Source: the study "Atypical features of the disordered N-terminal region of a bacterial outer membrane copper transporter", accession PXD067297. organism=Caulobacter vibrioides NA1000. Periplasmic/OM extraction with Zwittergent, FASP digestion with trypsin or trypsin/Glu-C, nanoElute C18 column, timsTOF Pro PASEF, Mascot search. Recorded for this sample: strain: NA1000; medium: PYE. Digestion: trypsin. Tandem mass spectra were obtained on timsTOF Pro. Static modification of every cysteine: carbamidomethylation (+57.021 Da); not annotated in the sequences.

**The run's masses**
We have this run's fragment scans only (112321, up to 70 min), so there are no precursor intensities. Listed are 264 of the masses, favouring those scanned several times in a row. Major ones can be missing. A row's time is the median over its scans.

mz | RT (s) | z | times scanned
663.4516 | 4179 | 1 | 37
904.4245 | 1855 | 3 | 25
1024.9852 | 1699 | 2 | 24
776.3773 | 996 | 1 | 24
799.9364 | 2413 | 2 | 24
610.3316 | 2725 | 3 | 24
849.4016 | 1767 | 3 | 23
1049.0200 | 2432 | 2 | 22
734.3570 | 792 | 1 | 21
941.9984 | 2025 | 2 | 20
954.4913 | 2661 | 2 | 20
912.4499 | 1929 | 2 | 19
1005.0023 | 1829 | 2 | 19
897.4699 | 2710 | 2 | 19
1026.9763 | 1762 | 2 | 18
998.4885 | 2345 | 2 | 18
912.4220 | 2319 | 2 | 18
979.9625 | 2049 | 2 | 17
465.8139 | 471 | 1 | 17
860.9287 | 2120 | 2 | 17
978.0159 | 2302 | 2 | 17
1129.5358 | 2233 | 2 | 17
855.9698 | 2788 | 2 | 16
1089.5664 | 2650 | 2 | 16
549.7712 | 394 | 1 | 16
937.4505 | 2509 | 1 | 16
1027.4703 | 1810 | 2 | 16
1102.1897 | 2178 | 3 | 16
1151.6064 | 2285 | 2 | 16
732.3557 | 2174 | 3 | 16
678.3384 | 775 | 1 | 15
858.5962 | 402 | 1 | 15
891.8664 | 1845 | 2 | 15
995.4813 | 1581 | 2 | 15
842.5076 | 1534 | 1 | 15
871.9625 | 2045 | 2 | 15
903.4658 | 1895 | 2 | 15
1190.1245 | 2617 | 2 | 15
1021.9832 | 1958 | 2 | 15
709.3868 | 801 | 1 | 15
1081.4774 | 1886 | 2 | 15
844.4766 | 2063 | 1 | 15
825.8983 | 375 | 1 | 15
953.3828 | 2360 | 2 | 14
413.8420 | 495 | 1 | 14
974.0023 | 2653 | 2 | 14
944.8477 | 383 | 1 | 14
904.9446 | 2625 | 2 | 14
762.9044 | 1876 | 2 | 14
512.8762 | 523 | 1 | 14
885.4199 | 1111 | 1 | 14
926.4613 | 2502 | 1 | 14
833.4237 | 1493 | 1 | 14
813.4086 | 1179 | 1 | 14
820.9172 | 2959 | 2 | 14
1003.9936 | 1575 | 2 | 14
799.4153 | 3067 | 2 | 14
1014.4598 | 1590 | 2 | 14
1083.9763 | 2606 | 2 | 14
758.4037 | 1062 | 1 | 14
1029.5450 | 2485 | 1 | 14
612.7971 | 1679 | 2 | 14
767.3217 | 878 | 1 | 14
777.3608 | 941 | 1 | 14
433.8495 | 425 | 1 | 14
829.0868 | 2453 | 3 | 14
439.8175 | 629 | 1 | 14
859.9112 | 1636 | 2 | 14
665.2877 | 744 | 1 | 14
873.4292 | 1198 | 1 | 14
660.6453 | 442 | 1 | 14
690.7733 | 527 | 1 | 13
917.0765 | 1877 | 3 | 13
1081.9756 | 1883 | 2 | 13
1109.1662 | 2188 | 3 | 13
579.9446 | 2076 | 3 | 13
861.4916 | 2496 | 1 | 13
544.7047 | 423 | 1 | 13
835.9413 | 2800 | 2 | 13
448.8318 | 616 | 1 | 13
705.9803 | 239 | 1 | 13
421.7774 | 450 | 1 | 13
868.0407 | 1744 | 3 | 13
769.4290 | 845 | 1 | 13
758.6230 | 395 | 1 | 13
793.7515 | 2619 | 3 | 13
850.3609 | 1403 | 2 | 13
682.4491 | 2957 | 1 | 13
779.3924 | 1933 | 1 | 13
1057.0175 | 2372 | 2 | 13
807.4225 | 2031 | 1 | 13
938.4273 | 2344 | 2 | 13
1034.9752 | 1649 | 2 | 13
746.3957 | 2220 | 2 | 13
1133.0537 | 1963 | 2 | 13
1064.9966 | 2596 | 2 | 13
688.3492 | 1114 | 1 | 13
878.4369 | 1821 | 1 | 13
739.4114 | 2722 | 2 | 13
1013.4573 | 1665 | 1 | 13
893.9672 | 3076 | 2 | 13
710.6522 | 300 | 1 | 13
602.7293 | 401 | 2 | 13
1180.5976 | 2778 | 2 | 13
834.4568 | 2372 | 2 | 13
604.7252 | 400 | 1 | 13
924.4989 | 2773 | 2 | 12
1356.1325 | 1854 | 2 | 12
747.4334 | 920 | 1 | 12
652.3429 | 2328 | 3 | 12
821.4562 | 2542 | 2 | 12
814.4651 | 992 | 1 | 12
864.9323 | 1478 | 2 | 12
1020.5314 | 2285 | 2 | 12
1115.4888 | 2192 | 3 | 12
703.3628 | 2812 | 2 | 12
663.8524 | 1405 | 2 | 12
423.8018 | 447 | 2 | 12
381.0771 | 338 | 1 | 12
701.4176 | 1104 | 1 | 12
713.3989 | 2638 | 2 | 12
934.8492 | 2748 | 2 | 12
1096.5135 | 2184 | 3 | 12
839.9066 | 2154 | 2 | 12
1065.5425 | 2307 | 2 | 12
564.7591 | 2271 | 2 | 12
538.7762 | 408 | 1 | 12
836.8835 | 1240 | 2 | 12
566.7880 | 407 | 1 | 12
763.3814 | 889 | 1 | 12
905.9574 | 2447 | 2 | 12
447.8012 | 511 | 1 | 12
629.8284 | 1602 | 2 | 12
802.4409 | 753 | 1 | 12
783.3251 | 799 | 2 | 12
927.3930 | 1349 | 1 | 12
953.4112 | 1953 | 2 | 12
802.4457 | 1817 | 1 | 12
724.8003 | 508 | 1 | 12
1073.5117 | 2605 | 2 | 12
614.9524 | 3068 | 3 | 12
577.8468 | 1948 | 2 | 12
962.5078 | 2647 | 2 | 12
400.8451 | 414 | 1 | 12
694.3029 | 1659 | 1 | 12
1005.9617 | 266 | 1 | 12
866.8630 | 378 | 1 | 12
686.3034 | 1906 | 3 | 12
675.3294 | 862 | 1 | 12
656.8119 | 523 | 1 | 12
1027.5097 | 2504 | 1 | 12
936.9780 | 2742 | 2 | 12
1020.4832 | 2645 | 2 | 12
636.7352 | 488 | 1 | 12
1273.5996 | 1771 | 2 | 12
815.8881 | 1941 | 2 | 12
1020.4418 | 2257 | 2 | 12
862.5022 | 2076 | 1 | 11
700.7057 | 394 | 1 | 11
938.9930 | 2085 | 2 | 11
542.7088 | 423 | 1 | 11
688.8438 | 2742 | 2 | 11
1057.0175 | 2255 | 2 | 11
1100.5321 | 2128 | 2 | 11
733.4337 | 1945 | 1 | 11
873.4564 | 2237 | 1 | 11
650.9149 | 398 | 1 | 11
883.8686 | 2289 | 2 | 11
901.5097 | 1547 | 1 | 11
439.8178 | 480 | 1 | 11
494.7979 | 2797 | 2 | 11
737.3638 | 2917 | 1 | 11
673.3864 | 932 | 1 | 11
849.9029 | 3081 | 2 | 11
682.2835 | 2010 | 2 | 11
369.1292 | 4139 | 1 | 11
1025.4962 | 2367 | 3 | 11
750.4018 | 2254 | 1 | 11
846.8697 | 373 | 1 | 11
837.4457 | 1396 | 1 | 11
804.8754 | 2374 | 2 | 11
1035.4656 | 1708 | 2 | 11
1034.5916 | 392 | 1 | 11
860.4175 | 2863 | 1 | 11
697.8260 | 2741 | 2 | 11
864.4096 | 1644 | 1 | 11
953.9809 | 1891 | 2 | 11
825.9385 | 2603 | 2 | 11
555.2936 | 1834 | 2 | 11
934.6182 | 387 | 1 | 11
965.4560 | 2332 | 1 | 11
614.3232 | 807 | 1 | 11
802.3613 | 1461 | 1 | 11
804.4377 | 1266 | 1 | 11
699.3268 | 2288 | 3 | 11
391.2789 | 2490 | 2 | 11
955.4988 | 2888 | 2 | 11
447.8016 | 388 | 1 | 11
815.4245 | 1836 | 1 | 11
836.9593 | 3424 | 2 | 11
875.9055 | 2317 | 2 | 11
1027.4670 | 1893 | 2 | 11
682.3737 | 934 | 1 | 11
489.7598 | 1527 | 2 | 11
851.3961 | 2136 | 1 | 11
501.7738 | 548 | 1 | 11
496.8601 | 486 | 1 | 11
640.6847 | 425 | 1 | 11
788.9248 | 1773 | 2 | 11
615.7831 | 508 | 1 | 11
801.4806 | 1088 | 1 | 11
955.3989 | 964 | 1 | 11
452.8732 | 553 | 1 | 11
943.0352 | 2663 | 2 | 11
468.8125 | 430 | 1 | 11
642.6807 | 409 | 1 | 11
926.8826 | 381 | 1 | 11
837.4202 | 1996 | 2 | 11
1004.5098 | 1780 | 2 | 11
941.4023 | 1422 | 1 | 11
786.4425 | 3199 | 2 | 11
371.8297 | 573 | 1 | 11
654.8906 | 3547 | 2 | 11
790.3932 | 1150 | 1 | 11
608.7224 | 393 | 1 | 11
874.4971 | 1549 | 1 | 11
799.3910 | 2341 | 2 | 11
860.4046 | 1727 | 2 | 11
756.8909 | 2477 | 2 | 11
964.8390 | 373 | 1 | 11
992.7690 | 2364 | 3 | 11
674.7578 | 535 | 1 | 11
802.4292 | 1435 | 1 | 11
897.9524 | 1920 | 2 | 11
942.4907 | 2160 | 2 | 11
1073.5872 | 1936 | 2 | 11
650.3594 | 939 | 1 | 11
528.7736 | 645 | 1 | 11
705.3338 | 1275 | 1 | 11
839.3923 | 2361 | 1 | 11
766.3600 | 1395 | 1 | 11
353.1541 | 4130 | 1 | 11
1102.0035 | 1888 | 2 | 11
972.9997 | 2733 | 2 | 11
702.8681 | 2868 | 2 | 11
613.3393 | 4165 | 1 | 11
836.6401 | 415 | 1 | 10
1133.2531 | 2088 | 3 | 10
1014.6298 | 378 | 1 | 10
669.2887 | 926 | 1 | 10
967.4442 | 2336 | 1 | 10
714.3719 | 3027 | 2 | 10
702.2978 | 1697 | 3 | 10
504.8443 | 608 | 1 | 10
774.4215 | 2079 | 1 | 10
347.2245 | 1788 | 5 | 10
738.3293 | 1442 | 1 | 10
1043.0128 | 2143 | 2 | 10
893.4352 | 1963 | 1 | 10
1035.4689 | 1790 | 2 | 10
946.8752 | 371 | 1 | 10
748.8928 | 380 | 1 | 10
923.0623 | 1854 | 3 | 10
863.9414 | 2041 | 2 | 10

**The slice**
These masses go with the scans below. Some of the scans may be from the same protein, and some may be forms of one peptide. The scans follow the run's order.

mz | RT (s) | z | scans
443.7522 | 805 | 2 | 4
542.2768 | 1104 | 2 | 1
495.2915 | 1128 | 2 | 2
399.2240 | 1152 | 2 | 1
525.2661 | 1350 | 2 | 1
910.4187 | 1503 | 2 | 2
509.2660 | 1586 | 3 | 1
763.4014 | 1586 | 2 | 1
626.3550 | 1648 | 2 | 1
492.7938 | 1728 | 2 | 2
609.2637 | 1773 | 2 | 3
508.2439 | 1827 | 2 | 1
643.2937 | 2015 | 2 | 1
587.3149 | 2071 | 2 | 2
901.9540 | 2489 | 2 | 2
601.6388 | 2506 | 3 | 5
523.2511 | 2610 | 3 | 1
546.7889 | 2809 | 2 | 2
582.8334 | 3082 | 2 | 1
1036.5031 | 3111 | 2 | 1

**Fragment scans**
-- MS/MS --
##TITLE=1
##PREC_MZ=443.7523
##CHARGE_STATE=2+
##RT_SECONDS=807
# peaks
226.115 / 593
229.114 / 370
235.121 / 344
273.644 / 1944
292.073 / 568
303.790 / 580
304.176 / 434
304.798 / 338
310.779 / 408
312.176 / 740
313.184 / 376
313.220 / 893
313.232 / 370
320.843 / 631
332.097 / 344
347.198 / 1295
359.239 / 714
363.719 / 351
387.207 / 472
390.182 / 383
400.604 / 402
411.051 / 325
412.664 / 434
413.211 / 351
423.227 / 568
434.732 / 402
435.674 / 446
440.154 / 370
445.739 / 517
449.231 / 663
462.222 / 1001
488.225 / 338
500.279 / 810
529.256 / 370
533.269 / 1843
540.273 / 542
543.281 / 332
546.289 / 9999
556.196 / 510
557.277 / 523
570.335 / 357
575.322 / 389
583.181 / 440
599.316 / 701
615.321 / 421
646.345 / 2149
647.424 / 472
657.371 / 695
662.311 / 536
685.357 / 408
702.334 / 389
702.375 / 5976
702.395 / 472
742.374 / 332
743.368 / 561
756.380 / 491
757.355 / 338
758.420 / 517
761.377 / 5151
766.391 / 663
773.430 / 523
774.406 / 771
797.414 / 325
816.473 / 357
Possible identities:
* LAGVPHHR, 95%
From: DUF2336 domain-containing protein (CCNA_02408, A0A0H3CC06)
Annotation: 273.644 = y4^2 | 312.176 = y2 | 387.207 = y7^2 | 449.231 = y3 | 529.256 = y4-NH3 | 546.289 = y4 | 575.322 = b6 | 685.357 = y6-NH3 | 702.375 = y6 | 756.380 = y7-NH3 | 773.430 = y7

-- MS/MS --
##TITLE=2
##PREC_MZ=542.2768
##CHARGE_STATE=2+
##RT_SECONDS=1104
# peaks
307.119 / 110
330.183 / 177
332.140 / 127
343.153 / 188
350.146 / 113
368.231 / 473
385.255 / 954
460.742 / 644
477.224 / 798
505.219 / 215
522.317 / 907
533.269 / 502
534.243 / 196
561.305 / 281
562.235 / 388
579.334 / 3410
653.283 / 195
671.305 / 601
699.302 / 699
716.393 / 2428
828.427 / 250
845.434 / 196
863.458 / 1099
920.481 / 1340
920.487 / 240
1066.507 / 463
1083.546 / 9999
Possible identities:
* YGFHGHPLR, 99%
From: NADH-quinone oxidoreductase subunit C (nuoC, Q9A6X2)
Annotation: 350.146 = b3-H2O | 368.231 = y3-NH3 | 385.255 = y3 | 460.742 = y8^2 | 477.224 = a4 | 505.219 = b4 | 522.317 = y4 | 533.269 = parent-H2O^2 | 534.243 = a5 | 562.235 = b5 | 579.334 = y5 | 671.305 = a6 | 699.302 = b6 | 716.393 = y6 | 863.458 = y7 | 920.487 = y8 | 1083.546 = parent

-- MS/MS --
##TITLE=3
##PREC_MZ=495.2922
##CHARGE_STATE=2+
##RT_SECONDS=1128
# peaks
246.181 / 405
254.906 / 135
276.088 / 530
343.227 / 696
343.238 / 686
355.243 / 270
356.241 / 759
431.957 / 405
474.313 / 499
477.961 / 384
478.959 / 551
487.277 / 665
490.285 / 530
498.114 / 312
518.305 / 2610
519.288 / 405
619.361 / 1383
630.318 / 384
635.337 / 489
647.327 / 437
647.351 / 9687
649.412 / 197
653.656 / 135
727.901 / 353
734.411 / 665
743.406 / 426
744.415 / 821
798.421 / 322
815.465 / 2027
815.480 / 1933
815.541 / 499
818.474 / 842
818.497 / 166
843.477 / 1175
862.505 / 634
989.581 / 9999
Possible identities:
* RVVYEPVK, 99%
From: NADH-quinone oxidoreductase subunit C (nuoC, Q9A6X2)
Annotation: 246.181 = y2 | 343.238 = y3 | 355.243 = b3 | 518.305 = b4 | 619.361 = a5 | 630.318 = b5-NH3 | 635.337 = y5 | 647.351 = b5 | 734.411 = y6 | 744.415 = b6 | 815.465 = y7-H2O | 815.480 = a7 | 843.477 = b7 | 989.581 = parent

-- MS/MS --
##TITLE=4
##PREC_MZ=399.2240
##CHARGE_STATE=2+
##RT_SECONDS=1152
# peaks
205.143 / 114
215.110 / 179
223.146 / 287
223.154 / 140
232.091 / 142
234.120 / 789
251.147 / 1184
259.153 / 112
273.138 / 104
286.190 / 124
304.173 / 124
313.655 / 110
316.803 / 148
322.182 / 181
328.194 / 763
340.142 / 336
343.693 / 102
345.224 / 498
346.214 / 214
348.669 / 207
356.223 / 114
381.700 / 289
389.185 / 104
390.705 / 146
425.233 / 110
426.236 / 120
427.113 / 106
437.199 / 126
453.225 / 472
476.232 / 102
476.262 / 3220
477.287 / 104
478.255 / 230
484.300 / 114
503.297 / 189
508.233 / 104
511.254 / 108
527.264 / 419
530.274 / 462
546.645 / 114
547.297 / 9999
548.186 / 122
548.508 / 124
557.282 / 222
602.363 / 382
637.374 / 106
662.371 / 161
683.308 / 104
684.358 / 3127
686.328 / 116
Possible identities:
* LHAMVAR, 70%
* other, 30%
Annotation: 223.154 = a2 | 251.147 = b2 | 304.173 = b3-H2O | 322.182 = b3 | 328.194 = y3-NH3 | 340.142 = internal HAM | 345.224 = y3 | 390.705 = parent-NH3^2 | 425.233 = a4 | 453.225 = b4 | 476.262 = y4 | 530.274 = y5-NH3 | 547.297 = y5 | 684.358 = y6

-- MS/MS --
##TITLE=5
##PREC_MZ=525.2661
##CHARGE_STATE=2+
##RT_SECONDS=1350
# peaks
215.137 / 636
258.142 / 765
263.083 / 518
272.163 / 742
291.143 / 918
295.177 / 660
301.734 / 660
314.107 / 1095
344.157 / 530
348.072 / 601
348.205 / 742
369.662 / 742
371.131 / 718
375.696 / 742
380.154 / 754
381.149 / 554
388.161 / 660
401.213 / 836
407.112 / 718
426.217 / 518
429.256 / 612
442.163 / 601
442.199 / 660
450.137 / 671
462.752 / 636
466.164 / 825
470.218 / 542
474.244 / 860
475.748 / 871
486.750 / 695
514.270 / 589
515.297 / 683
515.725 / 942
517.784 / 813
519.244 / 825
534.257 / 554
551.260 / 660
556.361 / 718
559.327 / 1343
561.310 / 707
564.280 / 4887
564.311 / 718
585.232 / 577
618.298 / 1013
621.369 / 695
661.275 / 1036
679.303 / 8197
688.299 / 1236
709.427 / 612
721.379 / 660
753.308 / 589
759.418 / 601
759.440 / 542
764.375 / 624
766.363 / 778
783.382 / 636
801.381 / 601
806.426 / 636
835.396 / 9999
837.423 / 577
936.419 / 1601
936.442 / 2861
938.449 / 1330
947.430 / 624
Possible identities:
* LTGVDYPER, 99%
From: NADH-quinone oxidoreductase subunit C (nuoC, Q9A6X2)
Annotation: 215.137 = b2 | 272.163 = b3 | 401.213 = y3 | 564.280 = y4 | 679.303 = y5 | 835.396 = y7 | 936.442 = y8

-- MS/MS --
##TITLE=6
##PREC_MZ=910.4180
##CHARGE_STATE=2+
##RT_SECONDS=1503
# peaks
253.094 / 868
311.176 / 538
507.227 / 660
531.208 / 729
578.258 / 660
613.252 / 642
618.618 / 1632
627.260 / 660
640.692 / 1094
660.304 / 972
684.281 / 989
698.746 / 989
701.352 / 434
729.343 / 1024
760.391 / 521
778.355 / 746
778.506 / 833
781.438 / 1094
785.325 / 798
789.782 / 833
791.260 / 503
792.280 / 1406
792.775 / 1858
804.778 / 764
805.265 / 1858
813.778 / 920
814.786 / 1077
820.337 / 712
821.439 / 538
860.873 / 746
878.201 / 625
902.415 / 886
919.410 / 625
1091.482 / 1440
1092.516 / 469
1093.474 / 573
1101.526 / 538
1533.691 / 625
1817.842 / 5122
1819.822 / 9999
Possible identities:
* QGTEDVVATVCANDNAR, 90%
From: DUF2336 domain-containing protein (CCNA_02408, A0A0H3CC06)
Annotation: 531.208 = b5 | 613.252 = b6-NH3 | 660.304 = y6 | 729.343 = b7 | 820.337 = y7 | 919.410 = y8 | 1091.482 = y10 | 1533.691 = y14 | 1819.822 = parent

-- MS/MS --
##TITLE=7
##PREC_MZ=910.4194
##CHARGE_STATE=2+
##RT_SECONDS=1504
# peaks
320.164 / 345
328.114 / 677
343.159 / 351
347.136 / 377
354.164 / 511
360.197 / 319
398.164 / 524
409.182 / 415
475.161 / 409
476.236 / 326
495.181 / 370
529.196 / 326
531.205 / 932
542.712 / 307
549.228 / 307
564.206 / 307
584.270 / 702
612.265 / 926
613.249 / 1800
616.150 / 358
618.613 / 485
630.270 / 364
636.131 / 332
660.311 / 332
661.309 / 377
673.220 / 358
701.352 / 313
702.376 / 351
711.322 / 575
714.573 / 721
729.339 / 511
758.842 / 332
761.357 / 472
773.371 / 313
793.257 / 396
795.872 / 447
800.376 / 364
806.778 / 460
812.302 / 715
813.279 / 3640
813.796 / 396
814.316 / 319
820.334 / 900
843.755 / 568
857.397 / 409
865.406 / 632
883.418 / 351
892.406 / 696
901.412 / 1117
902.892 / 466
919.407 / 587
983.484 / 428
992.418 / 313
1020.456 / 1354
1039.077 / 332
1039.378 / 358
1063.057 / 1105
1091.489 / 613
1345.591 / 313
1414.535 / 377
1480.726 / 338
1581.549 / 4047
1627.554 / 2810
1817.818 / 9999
The same precursor as scan 6 and at about the same time. Shared peaks include that scan's b5, b7, y6, y7, y8 and y10.
Possible identities:
* QGTEDVVATVCANDNAR, 99%
From: DUF2336 domain-containing protein (CCNA_02408, A0A0H3CC06)
Annotation: 360.197 = y3 | 398.164 = b4-H2O | 531.205 = b5 | 612.265 = b6-H2O | 613.249 = b6-NH3 | 630.270 = b6 | 660.311 = y6 | 711.322 = b7-H2O | 729.339 = b7 | 758.842 = y14-NH3^2 | 800.376 = b8 | 820.334 = y7 | 883.418 = b9-H2O | 901.412 = b9 | 919.407 = y8 | 983.484 = b10-NH3 | 1020.456 = y9 | 1091.489 = y10 | 1345.591 = b13

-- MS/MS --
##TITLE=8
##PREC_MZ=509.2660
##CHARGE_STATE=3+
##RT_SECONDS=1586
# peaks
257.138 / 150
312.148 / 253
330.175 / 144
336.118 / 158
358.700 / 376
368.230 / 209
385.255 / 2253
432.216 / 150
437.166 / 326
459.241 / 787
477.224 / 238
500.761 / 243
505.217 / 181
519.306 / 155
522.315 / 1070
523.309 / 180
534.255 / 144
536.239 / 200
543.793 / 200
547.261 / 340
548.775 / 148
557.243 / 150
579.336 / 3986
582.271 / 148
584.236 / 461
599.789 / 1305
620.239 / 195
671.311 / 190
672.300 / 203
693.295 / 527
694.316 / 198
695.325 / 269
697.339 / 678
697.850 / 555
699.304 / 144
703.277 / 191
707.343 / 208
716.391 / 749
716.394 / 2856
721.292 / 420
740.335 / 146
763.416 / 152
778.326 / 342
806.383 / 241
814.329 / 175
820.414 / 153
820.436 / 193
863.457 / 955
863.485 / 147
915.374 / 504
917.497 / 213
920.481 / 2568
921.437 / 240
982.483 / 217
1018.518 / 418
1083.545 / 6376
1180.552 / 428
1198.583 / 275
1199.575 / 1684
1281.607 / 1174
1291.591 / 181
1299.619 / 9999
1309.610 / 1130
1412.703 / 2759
Relative to scan 2, the neutral mass is about 442.24 Da heavier. Shared peaks include scan 2's y3, y4, y5, y6, y7 and y8.
Possible identities:
* ILTDYGFHGHPLR, 99%
From: NADH-quinone oxidoreductase subunit C (nuoC, Q9A6X2)
Annotation: 336.118 = internal DYG | 358.700 = y6^2 | 368.230 = y3-NH3 | 385.255 = y3 | 437.166 = internal TDYG | 505.217 = internal YGFH | 522.315 = y4 | 579.336 = y5 | 599.789 = y10^2 | 697.850 = y12-H2O^2 | 716.394 = y6 | 863.457 = y7 | 920.481 = y8 | 1083.545 = y9 | 1180.552 = y10-H2O | 1281.607 = y11-H2O | 1299.619 = y11 | 1412.703 = y12

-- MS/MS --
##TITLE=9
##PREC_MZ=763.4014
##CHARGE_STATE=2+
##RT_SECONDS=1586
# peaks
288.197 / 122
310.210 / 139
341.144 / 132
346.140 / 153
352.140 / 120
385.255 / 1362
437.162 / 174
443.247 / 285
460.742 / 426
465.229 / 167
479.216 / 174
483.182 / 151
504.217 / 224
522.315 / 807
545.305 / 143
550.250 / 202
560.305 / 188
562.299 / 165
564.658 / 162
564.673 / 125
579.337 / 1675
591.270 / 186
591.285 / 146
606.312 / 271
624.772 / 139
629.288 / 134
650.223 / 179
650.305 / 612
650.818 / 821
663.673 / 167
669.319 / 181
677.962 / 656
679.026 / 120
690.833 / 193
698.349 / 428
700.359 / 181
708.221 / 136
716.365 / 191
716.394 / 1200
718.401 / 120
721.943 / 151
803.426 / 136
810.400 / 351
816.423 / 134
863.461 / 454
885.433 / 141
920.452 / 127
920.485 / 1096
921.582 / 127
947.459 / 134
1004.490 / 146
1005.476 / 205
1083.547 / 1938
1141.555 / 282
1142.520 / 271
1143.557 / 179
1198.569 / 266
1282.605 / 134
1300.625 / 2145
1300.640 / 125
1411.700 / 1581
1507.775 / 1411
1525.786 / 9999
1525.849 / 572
The same neutral mass as scan 8, at another charge and at about the same time. Recurring here: scan 8's y3, y4, y5, y6, y7, y8 and y9.
Possible identities:
* ILTDYGFHGHPLR, 99%
From: NADH-quinone oxidoreductase subunit C (nuoC, Q9A6X2)
Annotation: 310.210 = b3-H2O | 385.255 = y3 | 437.162 = internal TDYG | 443.247 = b4 | 460.742 = y8^2 | 465.229 = b8-H2O^2 | 479.216 = internal FHGH | 522.315 = y4 | 562.299 = y5-NH3 | 579.337 = y5 | 591.285 = y10-NH3^2 | 606.312 = b5 | 650.305 = y11^2 | 698.349 = y12-NH3^2 | 716.394 = y6 | 810.400 = b7 | 863.461 = y7 | 920.485 = y8 | 947.459 = b8 | 1004.490 = b9 | 1083.547 = y9 | 1141.555 = b10 | 1198.569 = y10 | 1282.605 = y11-NH3 | 1525.786 = parent

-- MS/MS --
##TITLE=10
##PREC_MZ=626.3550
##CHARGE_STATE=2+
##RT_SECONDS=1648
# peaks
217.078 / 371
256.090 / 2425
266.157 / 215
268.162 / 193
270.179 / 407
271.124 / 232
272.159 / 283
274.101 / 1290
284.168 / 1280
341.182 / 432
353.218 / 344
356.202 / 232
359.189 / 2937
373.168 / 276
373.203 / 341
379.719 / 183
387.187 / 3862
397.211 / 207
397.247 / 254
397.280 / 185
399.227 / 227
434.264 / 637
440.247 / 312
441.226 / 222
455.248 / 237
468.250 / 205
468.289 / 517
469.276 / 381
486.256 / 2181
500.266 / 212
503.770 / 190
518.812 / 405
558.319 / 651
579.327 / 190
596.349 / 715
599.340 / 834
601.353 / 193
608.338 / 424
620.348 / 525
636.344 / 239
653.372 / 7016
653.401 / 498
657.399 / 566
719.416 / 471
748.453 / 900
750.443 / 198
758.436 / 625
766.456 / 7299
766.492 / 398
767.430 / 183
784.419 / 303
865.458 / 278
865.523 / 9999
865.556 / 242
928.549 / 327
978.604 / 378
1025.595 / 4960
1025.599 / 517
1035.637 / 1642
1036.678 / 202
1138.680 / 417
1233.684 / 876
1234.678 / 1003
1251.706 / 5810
Possible identities:
* DTGIVLGQAIHK, 99%
From: Imidazoleglycerol-phosphate dehydratase (hisB, B8GW12)
Annotation: 217.078 = b2 | 256.090 = b3-H2O | 270.179 = internal GIV | 272.159 = internal TGI | 274.101 = b3 | 284.168 = y2 | 359.189 = a4 | 387.187 = b4 | 468.250 = b5-H2O | 468.289 = y4 | 486.256 = b5 | 579.327 = y5-NH3 | 596.349 = y5 | 599.340 = b6 | 636.344 = y6-NH3 | 653.372 = y6 | 766.456 = y7 | 784.419 = b8 | 865.523 = y8 | 978.604 = y9 | 1035.637 = y10 | 1251.706 = parent

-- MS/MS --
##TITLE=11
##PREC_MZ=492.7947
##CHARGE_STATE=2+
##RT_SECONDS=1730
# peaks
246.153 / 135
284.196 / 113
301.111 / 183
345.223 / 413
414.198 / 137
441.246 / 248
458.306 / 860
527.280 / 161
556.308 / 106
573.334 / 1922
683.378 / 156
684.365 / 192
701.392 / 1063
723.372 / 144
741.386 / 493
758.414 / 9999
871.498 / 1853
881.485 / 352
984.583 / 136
Possible identities:
* LLGQDIVAR, 99%
From: NADH-quinone oxidoreductase subunit C (nuoC, Q9A6X2)
Annotation: 246.153 = y2 | 284.196 = b3 | 301.111 = internal GQD | 345.223 = y3 | 414.198 = internal LGQD | 458.306 = y4 | 527.280 = b5 | 556.308 = y5-NH3 | 573.334 = y5 | 683.378 = y6-H2O | 684.365 = y6-NH3 | 701.392 = y6 | 741.386 = y7-NH3 | 758.414 = y7 | 871.498 = y8 | 984.583 = parent

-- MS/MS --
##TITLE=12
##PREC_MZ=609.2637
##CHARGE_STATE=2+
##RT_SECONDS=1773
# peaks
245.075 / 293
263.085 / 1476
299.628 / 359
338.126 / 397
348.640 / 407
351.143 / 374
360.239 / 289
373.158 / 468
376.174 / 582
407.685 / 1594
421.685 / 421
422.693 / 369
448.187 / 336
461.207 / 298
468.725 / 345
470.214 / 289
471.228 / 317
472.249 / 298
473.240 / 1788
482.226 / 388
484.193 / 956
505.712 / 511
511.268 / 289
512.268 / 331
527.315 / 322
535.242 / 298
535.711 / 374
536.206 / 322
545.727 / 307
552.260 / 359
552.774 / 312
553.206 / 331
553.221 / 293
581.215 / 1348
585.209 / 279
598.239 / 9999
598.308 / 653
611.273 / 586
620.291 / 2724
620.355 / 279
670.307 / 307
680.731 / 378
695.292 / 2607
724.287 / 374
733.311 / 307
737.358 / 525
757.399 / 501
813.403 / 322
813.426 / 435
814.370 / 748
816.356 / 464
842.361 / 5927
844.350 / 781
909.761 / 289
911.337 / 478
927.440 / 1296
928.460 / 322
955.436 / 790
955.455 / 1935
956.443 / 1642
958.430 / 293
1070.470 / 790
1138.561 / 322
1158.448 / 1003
Possible identities:
* MHSQNPFLDE, 99%
From: BMFP membrane fusogenic protein (CCNA_00526, A0A0H3C618)
Annotation: 245.075 = y2-H2O | 263.085 = y2 | 299.628 = b5^2 | 338.126 = b3-H2O | 376.174 = y3 | 421.685 = b7^2 | 473.240 = internal PFLD | 484.193 = b4 | 581.215 = b5-NH3 | 598.239 = b5 | 620.291 = y5 | 695.292 = b6 | 814.370 = a7 | 842.361 = b7 | 955.436 = b8 | 1070.470 = b9

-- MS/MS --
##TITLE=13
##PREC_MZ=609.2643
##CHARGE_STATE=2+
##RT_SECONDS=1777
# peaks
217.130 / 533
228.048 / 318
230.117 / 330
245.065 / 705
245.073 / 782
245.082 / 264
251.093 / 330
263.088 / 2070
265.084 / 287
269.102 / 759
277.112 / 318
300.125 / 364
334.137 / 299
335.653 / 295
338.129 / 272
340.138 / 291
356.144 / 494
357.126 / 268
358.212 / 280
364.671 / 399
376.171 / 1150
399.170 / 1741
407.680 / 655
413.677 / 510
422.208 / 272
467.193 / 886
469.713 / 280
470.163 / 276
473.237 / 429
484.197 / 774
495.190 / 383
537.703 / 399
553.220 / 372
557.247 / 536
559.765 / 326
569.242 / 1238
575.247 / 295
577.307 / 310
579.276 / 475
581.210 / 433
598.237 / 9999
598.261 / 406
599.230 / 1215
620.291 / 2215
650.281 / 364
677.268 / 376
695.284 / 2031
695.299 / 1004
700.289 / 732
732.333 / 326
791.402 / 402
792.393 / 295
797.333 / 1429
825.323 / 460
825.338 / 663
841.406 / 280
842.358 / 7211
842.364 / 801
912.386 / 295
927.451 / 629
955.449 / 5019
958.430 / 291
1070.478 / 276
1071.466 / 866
Same precursor as scan 12 and at about the same time. The peaks in common include that scan's b5, b6, b7, b8, b9, y2, y3 and y5.
Possible identities:
* MHSQNPFLDE, 99%
From: BMFP membrane fusogenic protein (CCNA_00526, A0A0H3C618)
Annotation: 245.073 = y2-H2O | 251.093 = b2-H2O | 263.088 = y2 | 269.102 = b2 | 338.129 = b3-H2O | 356.144 = b3 | 358.212 = internal PFL | 376.171 = y3 | 469.713 = b8-NH3^2 | 473.237 = internal PFLD | 484.197 = b4 | 581.210 = b5-NH3 | 598.237 = b5 | 620.291 = y5 | 695.299 = b6 | 825.338 = b7-NH3 | 842.364 = b7 | 927.451 = a8 | 955.449 = b8 | 1070.478 = b9

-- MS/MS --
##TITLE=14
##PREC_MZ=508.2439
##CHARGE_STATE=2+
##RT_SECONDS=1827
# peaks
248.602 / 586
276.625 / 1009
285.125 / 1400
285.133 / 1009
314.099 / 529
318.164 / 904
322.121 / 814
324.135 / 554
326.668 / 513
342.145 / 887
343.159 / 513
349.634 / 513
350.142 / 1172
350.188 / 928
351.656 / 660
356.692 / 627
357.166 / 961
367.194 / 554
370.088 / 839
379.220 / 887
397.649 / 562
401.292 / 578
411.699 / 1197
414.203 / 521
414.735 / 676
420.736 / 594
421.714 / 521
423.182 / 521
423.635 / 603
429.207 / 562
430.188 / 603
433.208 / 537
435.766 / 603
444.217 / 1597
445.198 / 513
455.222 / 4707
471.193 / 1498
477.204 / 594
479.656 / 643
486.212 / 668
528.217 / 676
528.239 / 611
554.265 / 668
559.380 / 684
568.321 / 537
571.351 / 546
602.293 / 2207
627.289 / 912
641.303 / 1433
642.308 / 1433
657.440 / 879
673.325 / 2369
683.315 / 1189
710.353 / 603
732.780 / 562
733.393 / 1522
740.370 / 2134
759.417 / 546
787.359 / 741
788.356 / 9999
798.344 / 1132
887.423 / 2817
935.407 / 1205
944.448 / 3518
Possible identities:
* AGVDAFHGLE, 99%
From: DUF2336 domain-containing protein (CCNA_02408, A0A0H3CC06)
Annotation: 318.164 = y3 | 343.159 = b4 | 414.203 = b5 | 433.208 = internal VDAF | 444.217 = y8^2 | 455.222 = y4 | 602.293 = y5 | 673.325 = y6 | 788.356 = y7 | 887.423 = y8 | 944.448 = y9

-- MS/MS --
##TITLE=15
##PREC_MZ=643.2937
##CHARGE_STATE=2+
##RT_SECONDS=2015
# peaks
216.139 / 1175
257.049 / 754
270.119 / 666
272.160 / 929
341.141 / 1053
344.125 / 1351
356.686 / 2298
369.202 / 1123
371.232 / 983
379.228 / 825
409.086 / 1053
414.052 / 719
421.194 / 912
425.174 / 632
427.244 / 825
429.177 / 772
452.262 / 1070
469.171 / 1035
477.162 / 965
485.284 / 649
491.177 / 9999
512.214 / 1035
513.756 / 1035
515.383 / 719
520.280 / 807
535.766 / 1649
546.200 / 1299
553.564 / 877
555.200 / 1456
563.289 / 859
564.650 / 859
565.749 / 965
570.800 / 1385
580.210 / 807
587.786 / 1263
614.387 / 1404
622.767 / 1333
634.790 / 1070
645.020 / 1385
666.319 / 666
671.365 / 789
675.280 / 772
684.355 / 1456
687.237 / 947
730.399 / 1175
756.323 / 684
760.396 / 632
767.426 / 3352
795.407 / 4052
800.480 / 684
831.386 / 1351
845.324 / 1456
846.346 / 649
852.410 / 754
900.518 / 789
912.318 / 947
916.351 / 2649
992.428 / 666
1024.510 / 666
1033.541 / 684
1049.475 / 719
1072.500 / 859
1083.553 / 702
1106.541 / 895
Possible identities:
* RFGSAYIPMDE, 30%
* other, 70%
From: Imidazoleglycerol-phosphate dehydratase (hisB, B8GW12), if the peptide is right
Annotation: 491.177 = y4 | 634.790 = parent-NH3^2 | 795.407 = b7

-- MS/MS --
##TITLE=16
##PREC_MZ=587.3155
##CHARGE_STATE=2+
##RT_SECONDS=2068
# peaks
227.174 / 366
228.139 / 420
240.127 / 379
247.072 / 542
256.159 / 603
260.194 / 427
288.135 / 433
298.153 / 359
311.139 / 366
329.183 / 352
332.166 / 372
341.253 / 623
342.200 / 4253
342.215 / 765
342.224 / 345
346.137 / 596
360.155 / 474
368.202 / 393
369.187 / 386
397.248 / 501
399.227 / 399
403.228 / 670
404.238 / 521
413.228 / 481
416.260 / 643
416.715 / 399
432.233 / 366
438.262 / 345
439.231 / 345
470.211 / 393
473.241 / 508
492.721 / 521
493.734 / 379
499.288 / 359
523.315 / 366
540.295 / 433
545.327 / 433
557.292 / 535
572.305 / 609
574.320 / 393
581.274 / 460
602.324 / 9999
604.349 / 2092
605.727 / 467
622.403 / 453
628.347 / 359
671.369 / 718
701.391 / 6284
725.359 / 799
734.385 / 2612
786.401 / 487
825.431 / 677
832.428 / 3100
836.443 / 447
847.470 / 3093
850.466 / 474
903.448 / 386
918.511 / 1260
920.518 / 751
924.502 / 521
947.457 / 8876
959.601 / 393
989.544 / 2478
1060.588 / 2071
Possible identities:
* LIDMVGEQLR, 99%
From: DUF2336 domain-containing protein (CCNA_02408, A0A0H3CC06)
Annotation: 227.174 = b2 | 247.072 = internal DM | 288.135 = internal MVG | 342.200 = b3 | 360.155 = internal IDM | 399.227 = y3-NH3 | 416.260 = y3 | 416.715 = y7^2 | 473.241 = b4 | 572.305 = b5 | 602.324 = y5 | 701.391 = y6 | 832.428 = y7 | 947.457 = y8

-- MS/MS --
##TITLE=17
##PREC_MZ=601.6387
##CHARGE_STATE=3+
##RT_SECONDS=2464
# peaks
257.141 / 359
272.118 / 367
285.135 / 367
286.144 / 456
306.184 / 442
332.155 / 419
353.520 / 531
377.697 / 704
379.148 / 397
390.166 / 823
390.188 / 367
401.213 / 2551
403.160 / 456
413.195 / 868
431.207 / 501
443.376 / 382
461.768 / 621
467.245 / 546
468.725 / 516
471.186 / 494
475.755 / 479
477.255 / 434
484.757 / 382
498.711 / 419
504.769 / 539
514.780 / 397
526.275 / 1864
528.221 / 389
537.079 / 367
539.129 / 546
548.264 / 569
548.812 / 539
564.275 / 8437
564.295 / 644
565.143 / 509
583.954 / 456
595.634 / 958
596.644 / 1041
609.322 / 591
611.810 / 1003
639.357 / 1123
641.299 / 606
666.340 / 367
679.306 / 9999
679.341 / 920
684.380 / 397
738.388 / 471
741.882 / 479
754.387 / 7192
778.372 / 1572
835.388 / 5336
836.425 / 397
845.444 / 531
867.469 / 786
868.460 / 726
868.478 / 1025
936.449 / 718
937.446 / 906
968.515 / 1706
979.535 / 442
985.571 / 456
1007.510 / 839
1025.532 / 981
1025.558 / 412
Against scan 5, the neutral mass is about 753.38 Da heavier. Recurring here: scan 5's y3, y4, y5, y7 and y8. Shifted by that mass: scan 5's b2 to 968.515 (b8 here), b3 to 1025.532 (b9 here).
Possible identities:
* FHQLIDLTGVDYPER, 99%
From: NADH-quinone oxidoreductase subunit C (nuoC, Q9A6X2)
Annotation: 257.141 = a2 | 285.135 = b2 | 377.697 = b6^2 | 390.166 = internal YPE | 401.213 = y3 | 413.195 = b3 | 468.725 = y8^2 | 475.755 = b8-H2O^2 | 484.757 = b8^2 | 526.275 = b4 | 564.275 = y4 | 595.634 = parent-H2O^3 | 611.810 = b11-NH3^2 | 639.357 = b5 | 679.306 = y5 | 754.387 = b6 | 778.372 = y6 | 835.388 = y7 | 867.469 = b7 | 936.449 = y8 | 968.515 = b8 | 1025.532 = b9

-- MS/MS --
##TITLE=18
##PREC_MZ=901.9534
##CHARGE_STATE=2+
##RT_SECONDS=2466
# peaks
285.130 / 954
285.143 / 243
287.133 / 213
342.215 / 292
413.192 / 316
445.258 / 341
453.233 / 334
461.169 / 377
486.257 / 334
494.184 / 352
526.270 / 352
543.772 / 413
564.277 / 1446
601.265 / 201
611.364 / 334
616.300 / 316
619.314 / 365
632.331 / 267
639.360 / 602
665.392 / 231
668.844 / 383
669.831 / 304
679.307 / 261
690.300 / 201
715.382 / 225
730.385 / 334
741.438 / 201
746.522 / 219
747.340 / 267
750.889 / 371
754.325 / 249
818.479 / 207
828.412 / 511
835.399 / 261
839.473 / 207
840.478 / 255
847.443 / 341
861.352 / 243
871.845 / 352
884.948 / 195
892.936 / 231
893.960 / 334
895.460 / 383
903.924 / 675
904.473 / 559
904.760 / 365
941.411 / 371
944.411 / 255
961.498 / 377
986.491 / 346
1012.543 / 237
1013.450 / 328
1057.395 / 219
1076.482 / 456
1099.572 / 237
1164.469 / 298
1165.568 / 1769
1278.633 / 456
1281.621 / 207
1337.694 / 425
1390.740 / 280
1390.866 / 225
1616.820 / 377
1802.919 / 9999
The same neutral mass as scan 17, in a different charge state and at about the same time. The peaks in common include that scan's b2, b3, b4, b5, y4, y5 and y7.
Possible identities:
* FHQLIDLTGVDYPER, 99%
From: NADH-quinone oxidoreductase subunit C (nuoC, Q9A6X2)
Annotation: 285.130 = b2 | 287.133 = y2-NH3 | 413.192 = b3 | 526.270 = b4 | 564.277 = y4 | 611.364 = a5 | 639.360 = b5 | 679.307 = y5 | 750.889 = y13-H2O^2 | 828.412 = y14^2 | 835.399 = y7 | 892.936 = parent-H2O^2 | 1390.740 = y12

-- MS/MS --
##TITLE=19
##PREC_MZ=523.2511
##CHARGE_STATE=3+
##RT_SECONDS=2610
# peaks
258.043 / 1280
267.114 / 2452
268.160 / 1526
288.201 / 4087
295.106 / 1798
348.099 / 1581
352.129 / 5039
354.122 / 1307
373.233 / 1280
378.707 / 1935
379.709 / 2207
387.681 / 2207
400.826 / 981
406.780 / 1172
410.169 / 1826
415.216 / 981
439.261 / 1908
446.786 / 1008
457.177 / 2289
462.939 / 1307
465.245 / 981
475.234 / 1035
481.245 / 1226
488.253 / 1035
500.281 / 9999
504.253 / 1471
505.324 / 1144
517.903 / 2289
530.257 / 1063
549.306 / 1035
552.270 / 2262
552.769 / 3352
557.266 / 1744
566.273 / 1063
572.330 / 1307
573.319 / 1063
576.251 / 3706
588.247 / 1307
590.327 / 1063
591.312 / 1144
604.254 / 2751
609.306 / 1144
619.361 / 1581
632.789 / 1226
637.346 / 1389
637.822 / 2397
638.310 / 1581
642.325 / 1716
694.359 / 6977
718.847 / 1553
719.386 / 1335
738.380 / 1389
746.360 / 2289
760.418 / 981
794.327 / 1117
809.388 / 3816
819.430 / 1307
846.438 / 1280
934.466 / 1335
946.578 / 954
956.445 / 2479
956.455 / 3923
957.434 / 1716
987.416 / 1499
Possible identities:
* MYGIFFDGHPDLR, 99%
From: NADH-quinone oxidoreductase subunit C (nuoC, Q9A6X2)
Annotation: 267.114 = a2 | 288.201 = y2 | 295.106 = b2 | 352.129 = b3 | 410.169 = internal FFD | 465.245 = internal GIFF | 481.245 = internal YGIF | 500.281 = y4 | 552.270 = y9^2 | 637.346 = y5 | 694.359 = y6 | 718.847 = y12^2 | 809.388 = y7 | 956.455 = y8

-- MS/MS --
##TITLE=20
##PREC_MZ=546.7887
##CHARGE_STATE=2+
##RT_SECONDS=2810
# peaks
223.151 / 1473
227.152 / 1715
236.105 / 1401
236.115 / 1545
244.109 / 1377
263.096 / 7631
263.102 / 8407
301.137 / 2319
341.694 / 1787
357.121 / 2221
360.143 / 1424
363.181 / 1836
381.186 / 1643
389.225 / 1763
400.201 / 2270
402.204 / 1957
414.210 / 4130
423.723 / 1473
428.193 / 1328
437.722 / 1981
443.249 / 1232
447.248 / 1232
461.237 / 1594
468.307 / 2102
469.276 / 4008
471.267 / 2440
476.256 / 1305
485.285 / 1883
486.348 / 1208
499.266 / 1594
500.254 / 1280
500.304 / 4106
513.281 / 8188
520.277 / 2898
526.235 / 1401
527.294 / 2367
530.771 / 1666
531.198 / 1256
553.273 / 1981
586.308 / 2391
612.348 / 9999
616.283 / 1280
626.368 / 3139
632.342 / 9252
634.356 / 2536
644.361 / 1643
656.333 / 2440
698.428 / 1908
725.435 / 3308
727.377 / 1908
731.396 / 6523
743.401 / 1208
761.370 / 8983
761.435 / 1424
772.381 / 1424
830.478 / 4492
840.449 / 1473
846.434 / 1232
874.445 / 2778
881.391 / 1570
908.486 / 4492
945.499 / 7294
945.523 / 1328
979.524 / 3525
Possible identities:
* FDVVYHLLS, 99%
From: NADH-quinone oxidoreductase subunit C (nuoC, Q9A6X2)
Annotation: 263.102 = b2 | 381.186 = b6^2 | 400.201 = internal VYH | 414.210 = internal YHL | 437.722 = b7^2 | 461.237 = b4 | 469.276 = y4 | 499.266 = internal VVYH | 513.281 = internal VYHL | 527.294 = internal YHLL | 632.342 = y5 | 731.396 = y6 | 761.370 = b6 | 830.478 = y7 | 874.445 = b7 | 945.499 = y8

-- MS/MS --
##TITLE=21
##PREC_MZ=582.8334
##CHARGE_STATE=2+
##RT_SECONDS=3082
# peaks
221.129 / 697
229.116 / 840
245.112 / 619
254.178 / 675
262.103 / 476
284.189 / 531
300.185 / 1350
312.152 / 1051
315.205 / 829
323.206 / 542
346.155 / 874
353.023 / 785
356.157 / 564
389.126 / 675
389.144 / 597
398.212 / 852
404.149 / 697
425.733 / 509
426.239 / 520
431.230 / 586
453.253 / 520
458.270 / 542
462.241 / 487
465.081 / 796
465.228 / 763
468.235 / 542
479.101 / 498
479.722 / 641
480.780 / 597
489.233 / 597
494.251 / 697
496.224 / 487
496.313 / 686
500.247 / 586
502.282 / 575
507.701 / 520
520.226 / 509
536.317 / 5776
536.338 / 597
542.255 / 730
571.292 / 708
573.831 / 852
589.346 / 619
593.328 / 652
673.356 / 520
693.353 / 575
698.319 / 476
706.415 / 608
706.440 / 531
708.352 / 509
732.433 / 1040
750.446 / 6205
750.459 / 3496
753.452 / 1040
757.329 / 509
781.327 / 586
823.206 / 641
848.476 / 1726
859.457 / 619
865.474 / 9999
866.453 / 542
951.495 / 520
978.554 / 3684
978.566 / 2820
Possible identities:
* SVIDTLTFLR, 85%
* other, 15%
From: NADH-quinone oxidoreductase subunit C (nuoC, Q9A6X2)
Annotation: 480.780 = y8-H2O^2 | 536.317 = y4 | 573.831 = parent-H2O^2 | 732.433 = y6-H2O | 750.446 = y6 | 859.457 = b8-H2O | 865.474 = y7 | 978.566 = y8

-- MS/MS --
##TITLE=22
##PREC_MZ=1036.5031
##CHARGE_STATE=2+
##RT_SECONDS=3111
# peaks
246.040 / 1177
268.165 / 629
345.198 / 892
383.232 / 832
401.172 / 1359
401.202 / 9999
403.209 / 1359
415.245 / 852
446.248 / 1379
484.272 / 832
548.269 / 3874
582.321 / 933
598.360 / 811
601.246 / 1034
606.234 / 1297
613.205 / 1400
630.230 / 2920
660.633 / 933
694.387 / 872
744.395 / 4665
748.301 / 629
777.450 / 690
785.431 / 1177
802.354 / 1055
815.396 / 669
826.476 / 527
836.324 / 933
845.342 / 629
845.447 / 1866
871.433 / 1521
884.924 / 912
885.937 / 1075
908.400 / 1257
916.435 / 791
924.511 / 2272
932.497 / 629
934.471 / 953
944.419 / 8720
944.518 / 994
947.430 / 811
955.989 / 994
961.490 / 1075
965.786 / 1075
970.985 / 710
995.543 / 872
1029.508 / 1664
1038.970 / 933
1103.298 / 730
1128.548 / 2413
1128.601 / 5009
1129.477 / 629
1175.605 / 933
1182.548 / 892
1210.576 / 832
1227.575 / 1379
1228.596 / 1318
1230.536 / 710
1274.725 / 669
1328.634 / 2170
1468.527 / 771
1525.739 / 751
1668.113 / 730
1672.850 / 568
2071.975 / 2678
Possible identities:
* VSTDEDTPVPSVTPVFPVAD, 90%
From: NADH-quinone oxidoreductase subunit C (nuoC, Q9A6X2)
Annotation: 268.165 = internal PVA | 383.232 = internal VPSV | 401.202 = y4 | 548.269 = y5 | 744.395 = y7 | 748.301 = b7 | 845.342 = b8 | 845.447 = y8 | 944.419 = b9 | 944.518 = y9 | 1128.601 = y11 | 1227.575 = b12 | 1328.634 = b13

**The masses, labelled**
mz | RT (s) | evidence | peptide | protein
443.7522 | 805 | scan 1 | LAGVPHHR | DUF2336 domain-containing protein (A0A0H3CC06)
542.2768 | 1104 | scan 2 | YGFHGHPLR | nuoC
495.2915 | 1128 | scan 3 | RVVYEPVK | nuoC
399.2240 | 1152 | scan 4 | LHAMVAR (uncertain) | -
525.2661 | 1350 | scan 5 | LTGVDYPER | nuoC
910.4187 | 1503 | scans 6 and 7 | QGTEDVVATVCANDNAR | DUF2336 domain-containing protein (A0A0H3CC06)
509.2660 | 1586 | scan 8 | ILTDYGFHGHPLR | nuoC
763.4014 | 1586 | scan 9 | ILTDYGFHGHPLR | nuoC
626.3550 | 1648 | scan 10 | DTGIVLGQAIHK | hisB
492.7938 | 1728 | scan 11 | LLGQDIVAR | nuoC
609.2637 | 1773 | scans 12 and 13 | MHSQNPFLDE | BMFP membrane fusogenic protein (A0A0H3C618)
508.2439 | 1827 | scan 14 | AGVDAFHGLE | DUF2336 domain-containing protein (A0A0H3CC06)
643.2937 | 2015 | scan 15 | RFGSAYIPMDE (only a guess) | hisB, if the peptide is right
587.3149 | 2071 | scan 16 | LIDMVGEQLR | DUF2336 domain-containing protein (A0A0H3CC06)
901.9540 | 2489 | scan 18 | FHQLIDLTGVDYPER | nuoC
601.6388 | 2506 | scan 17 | FHQLIDLTGVDYPER | nuoC
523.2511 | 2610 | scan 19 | MYGIFFDGHPDLR | nuoC
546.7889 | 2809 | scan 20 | FDVVYHLLS | nuoC
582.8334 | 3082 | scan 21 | SVIDTLTFLR | nuoC
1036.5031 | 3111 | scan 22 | VSTDEDTPVPSVTPVFPVAD | nuoC

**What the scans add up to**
- Scans 1, 6, 7, 14 and 16: 4 peptides of DUF2336 domain-containing protein (CCNA_02408, A0A0H3CC06). These scans cover residues 141-157, 194-203, 279-286 and 318-327 of its 377 residues.
- Scans 2, 3, 5, 8, 9, 11, 17, 18, 19, 20, 21 and 22: 10 peptides of NADH-quinone oxidoreductase subunit C (nuoC, Q9A6X2). These scans cover residues 7-15, 37-46, 53-67, 71-79, 90-109, 118-130, 132-144 and 163-170 of its 197 residues.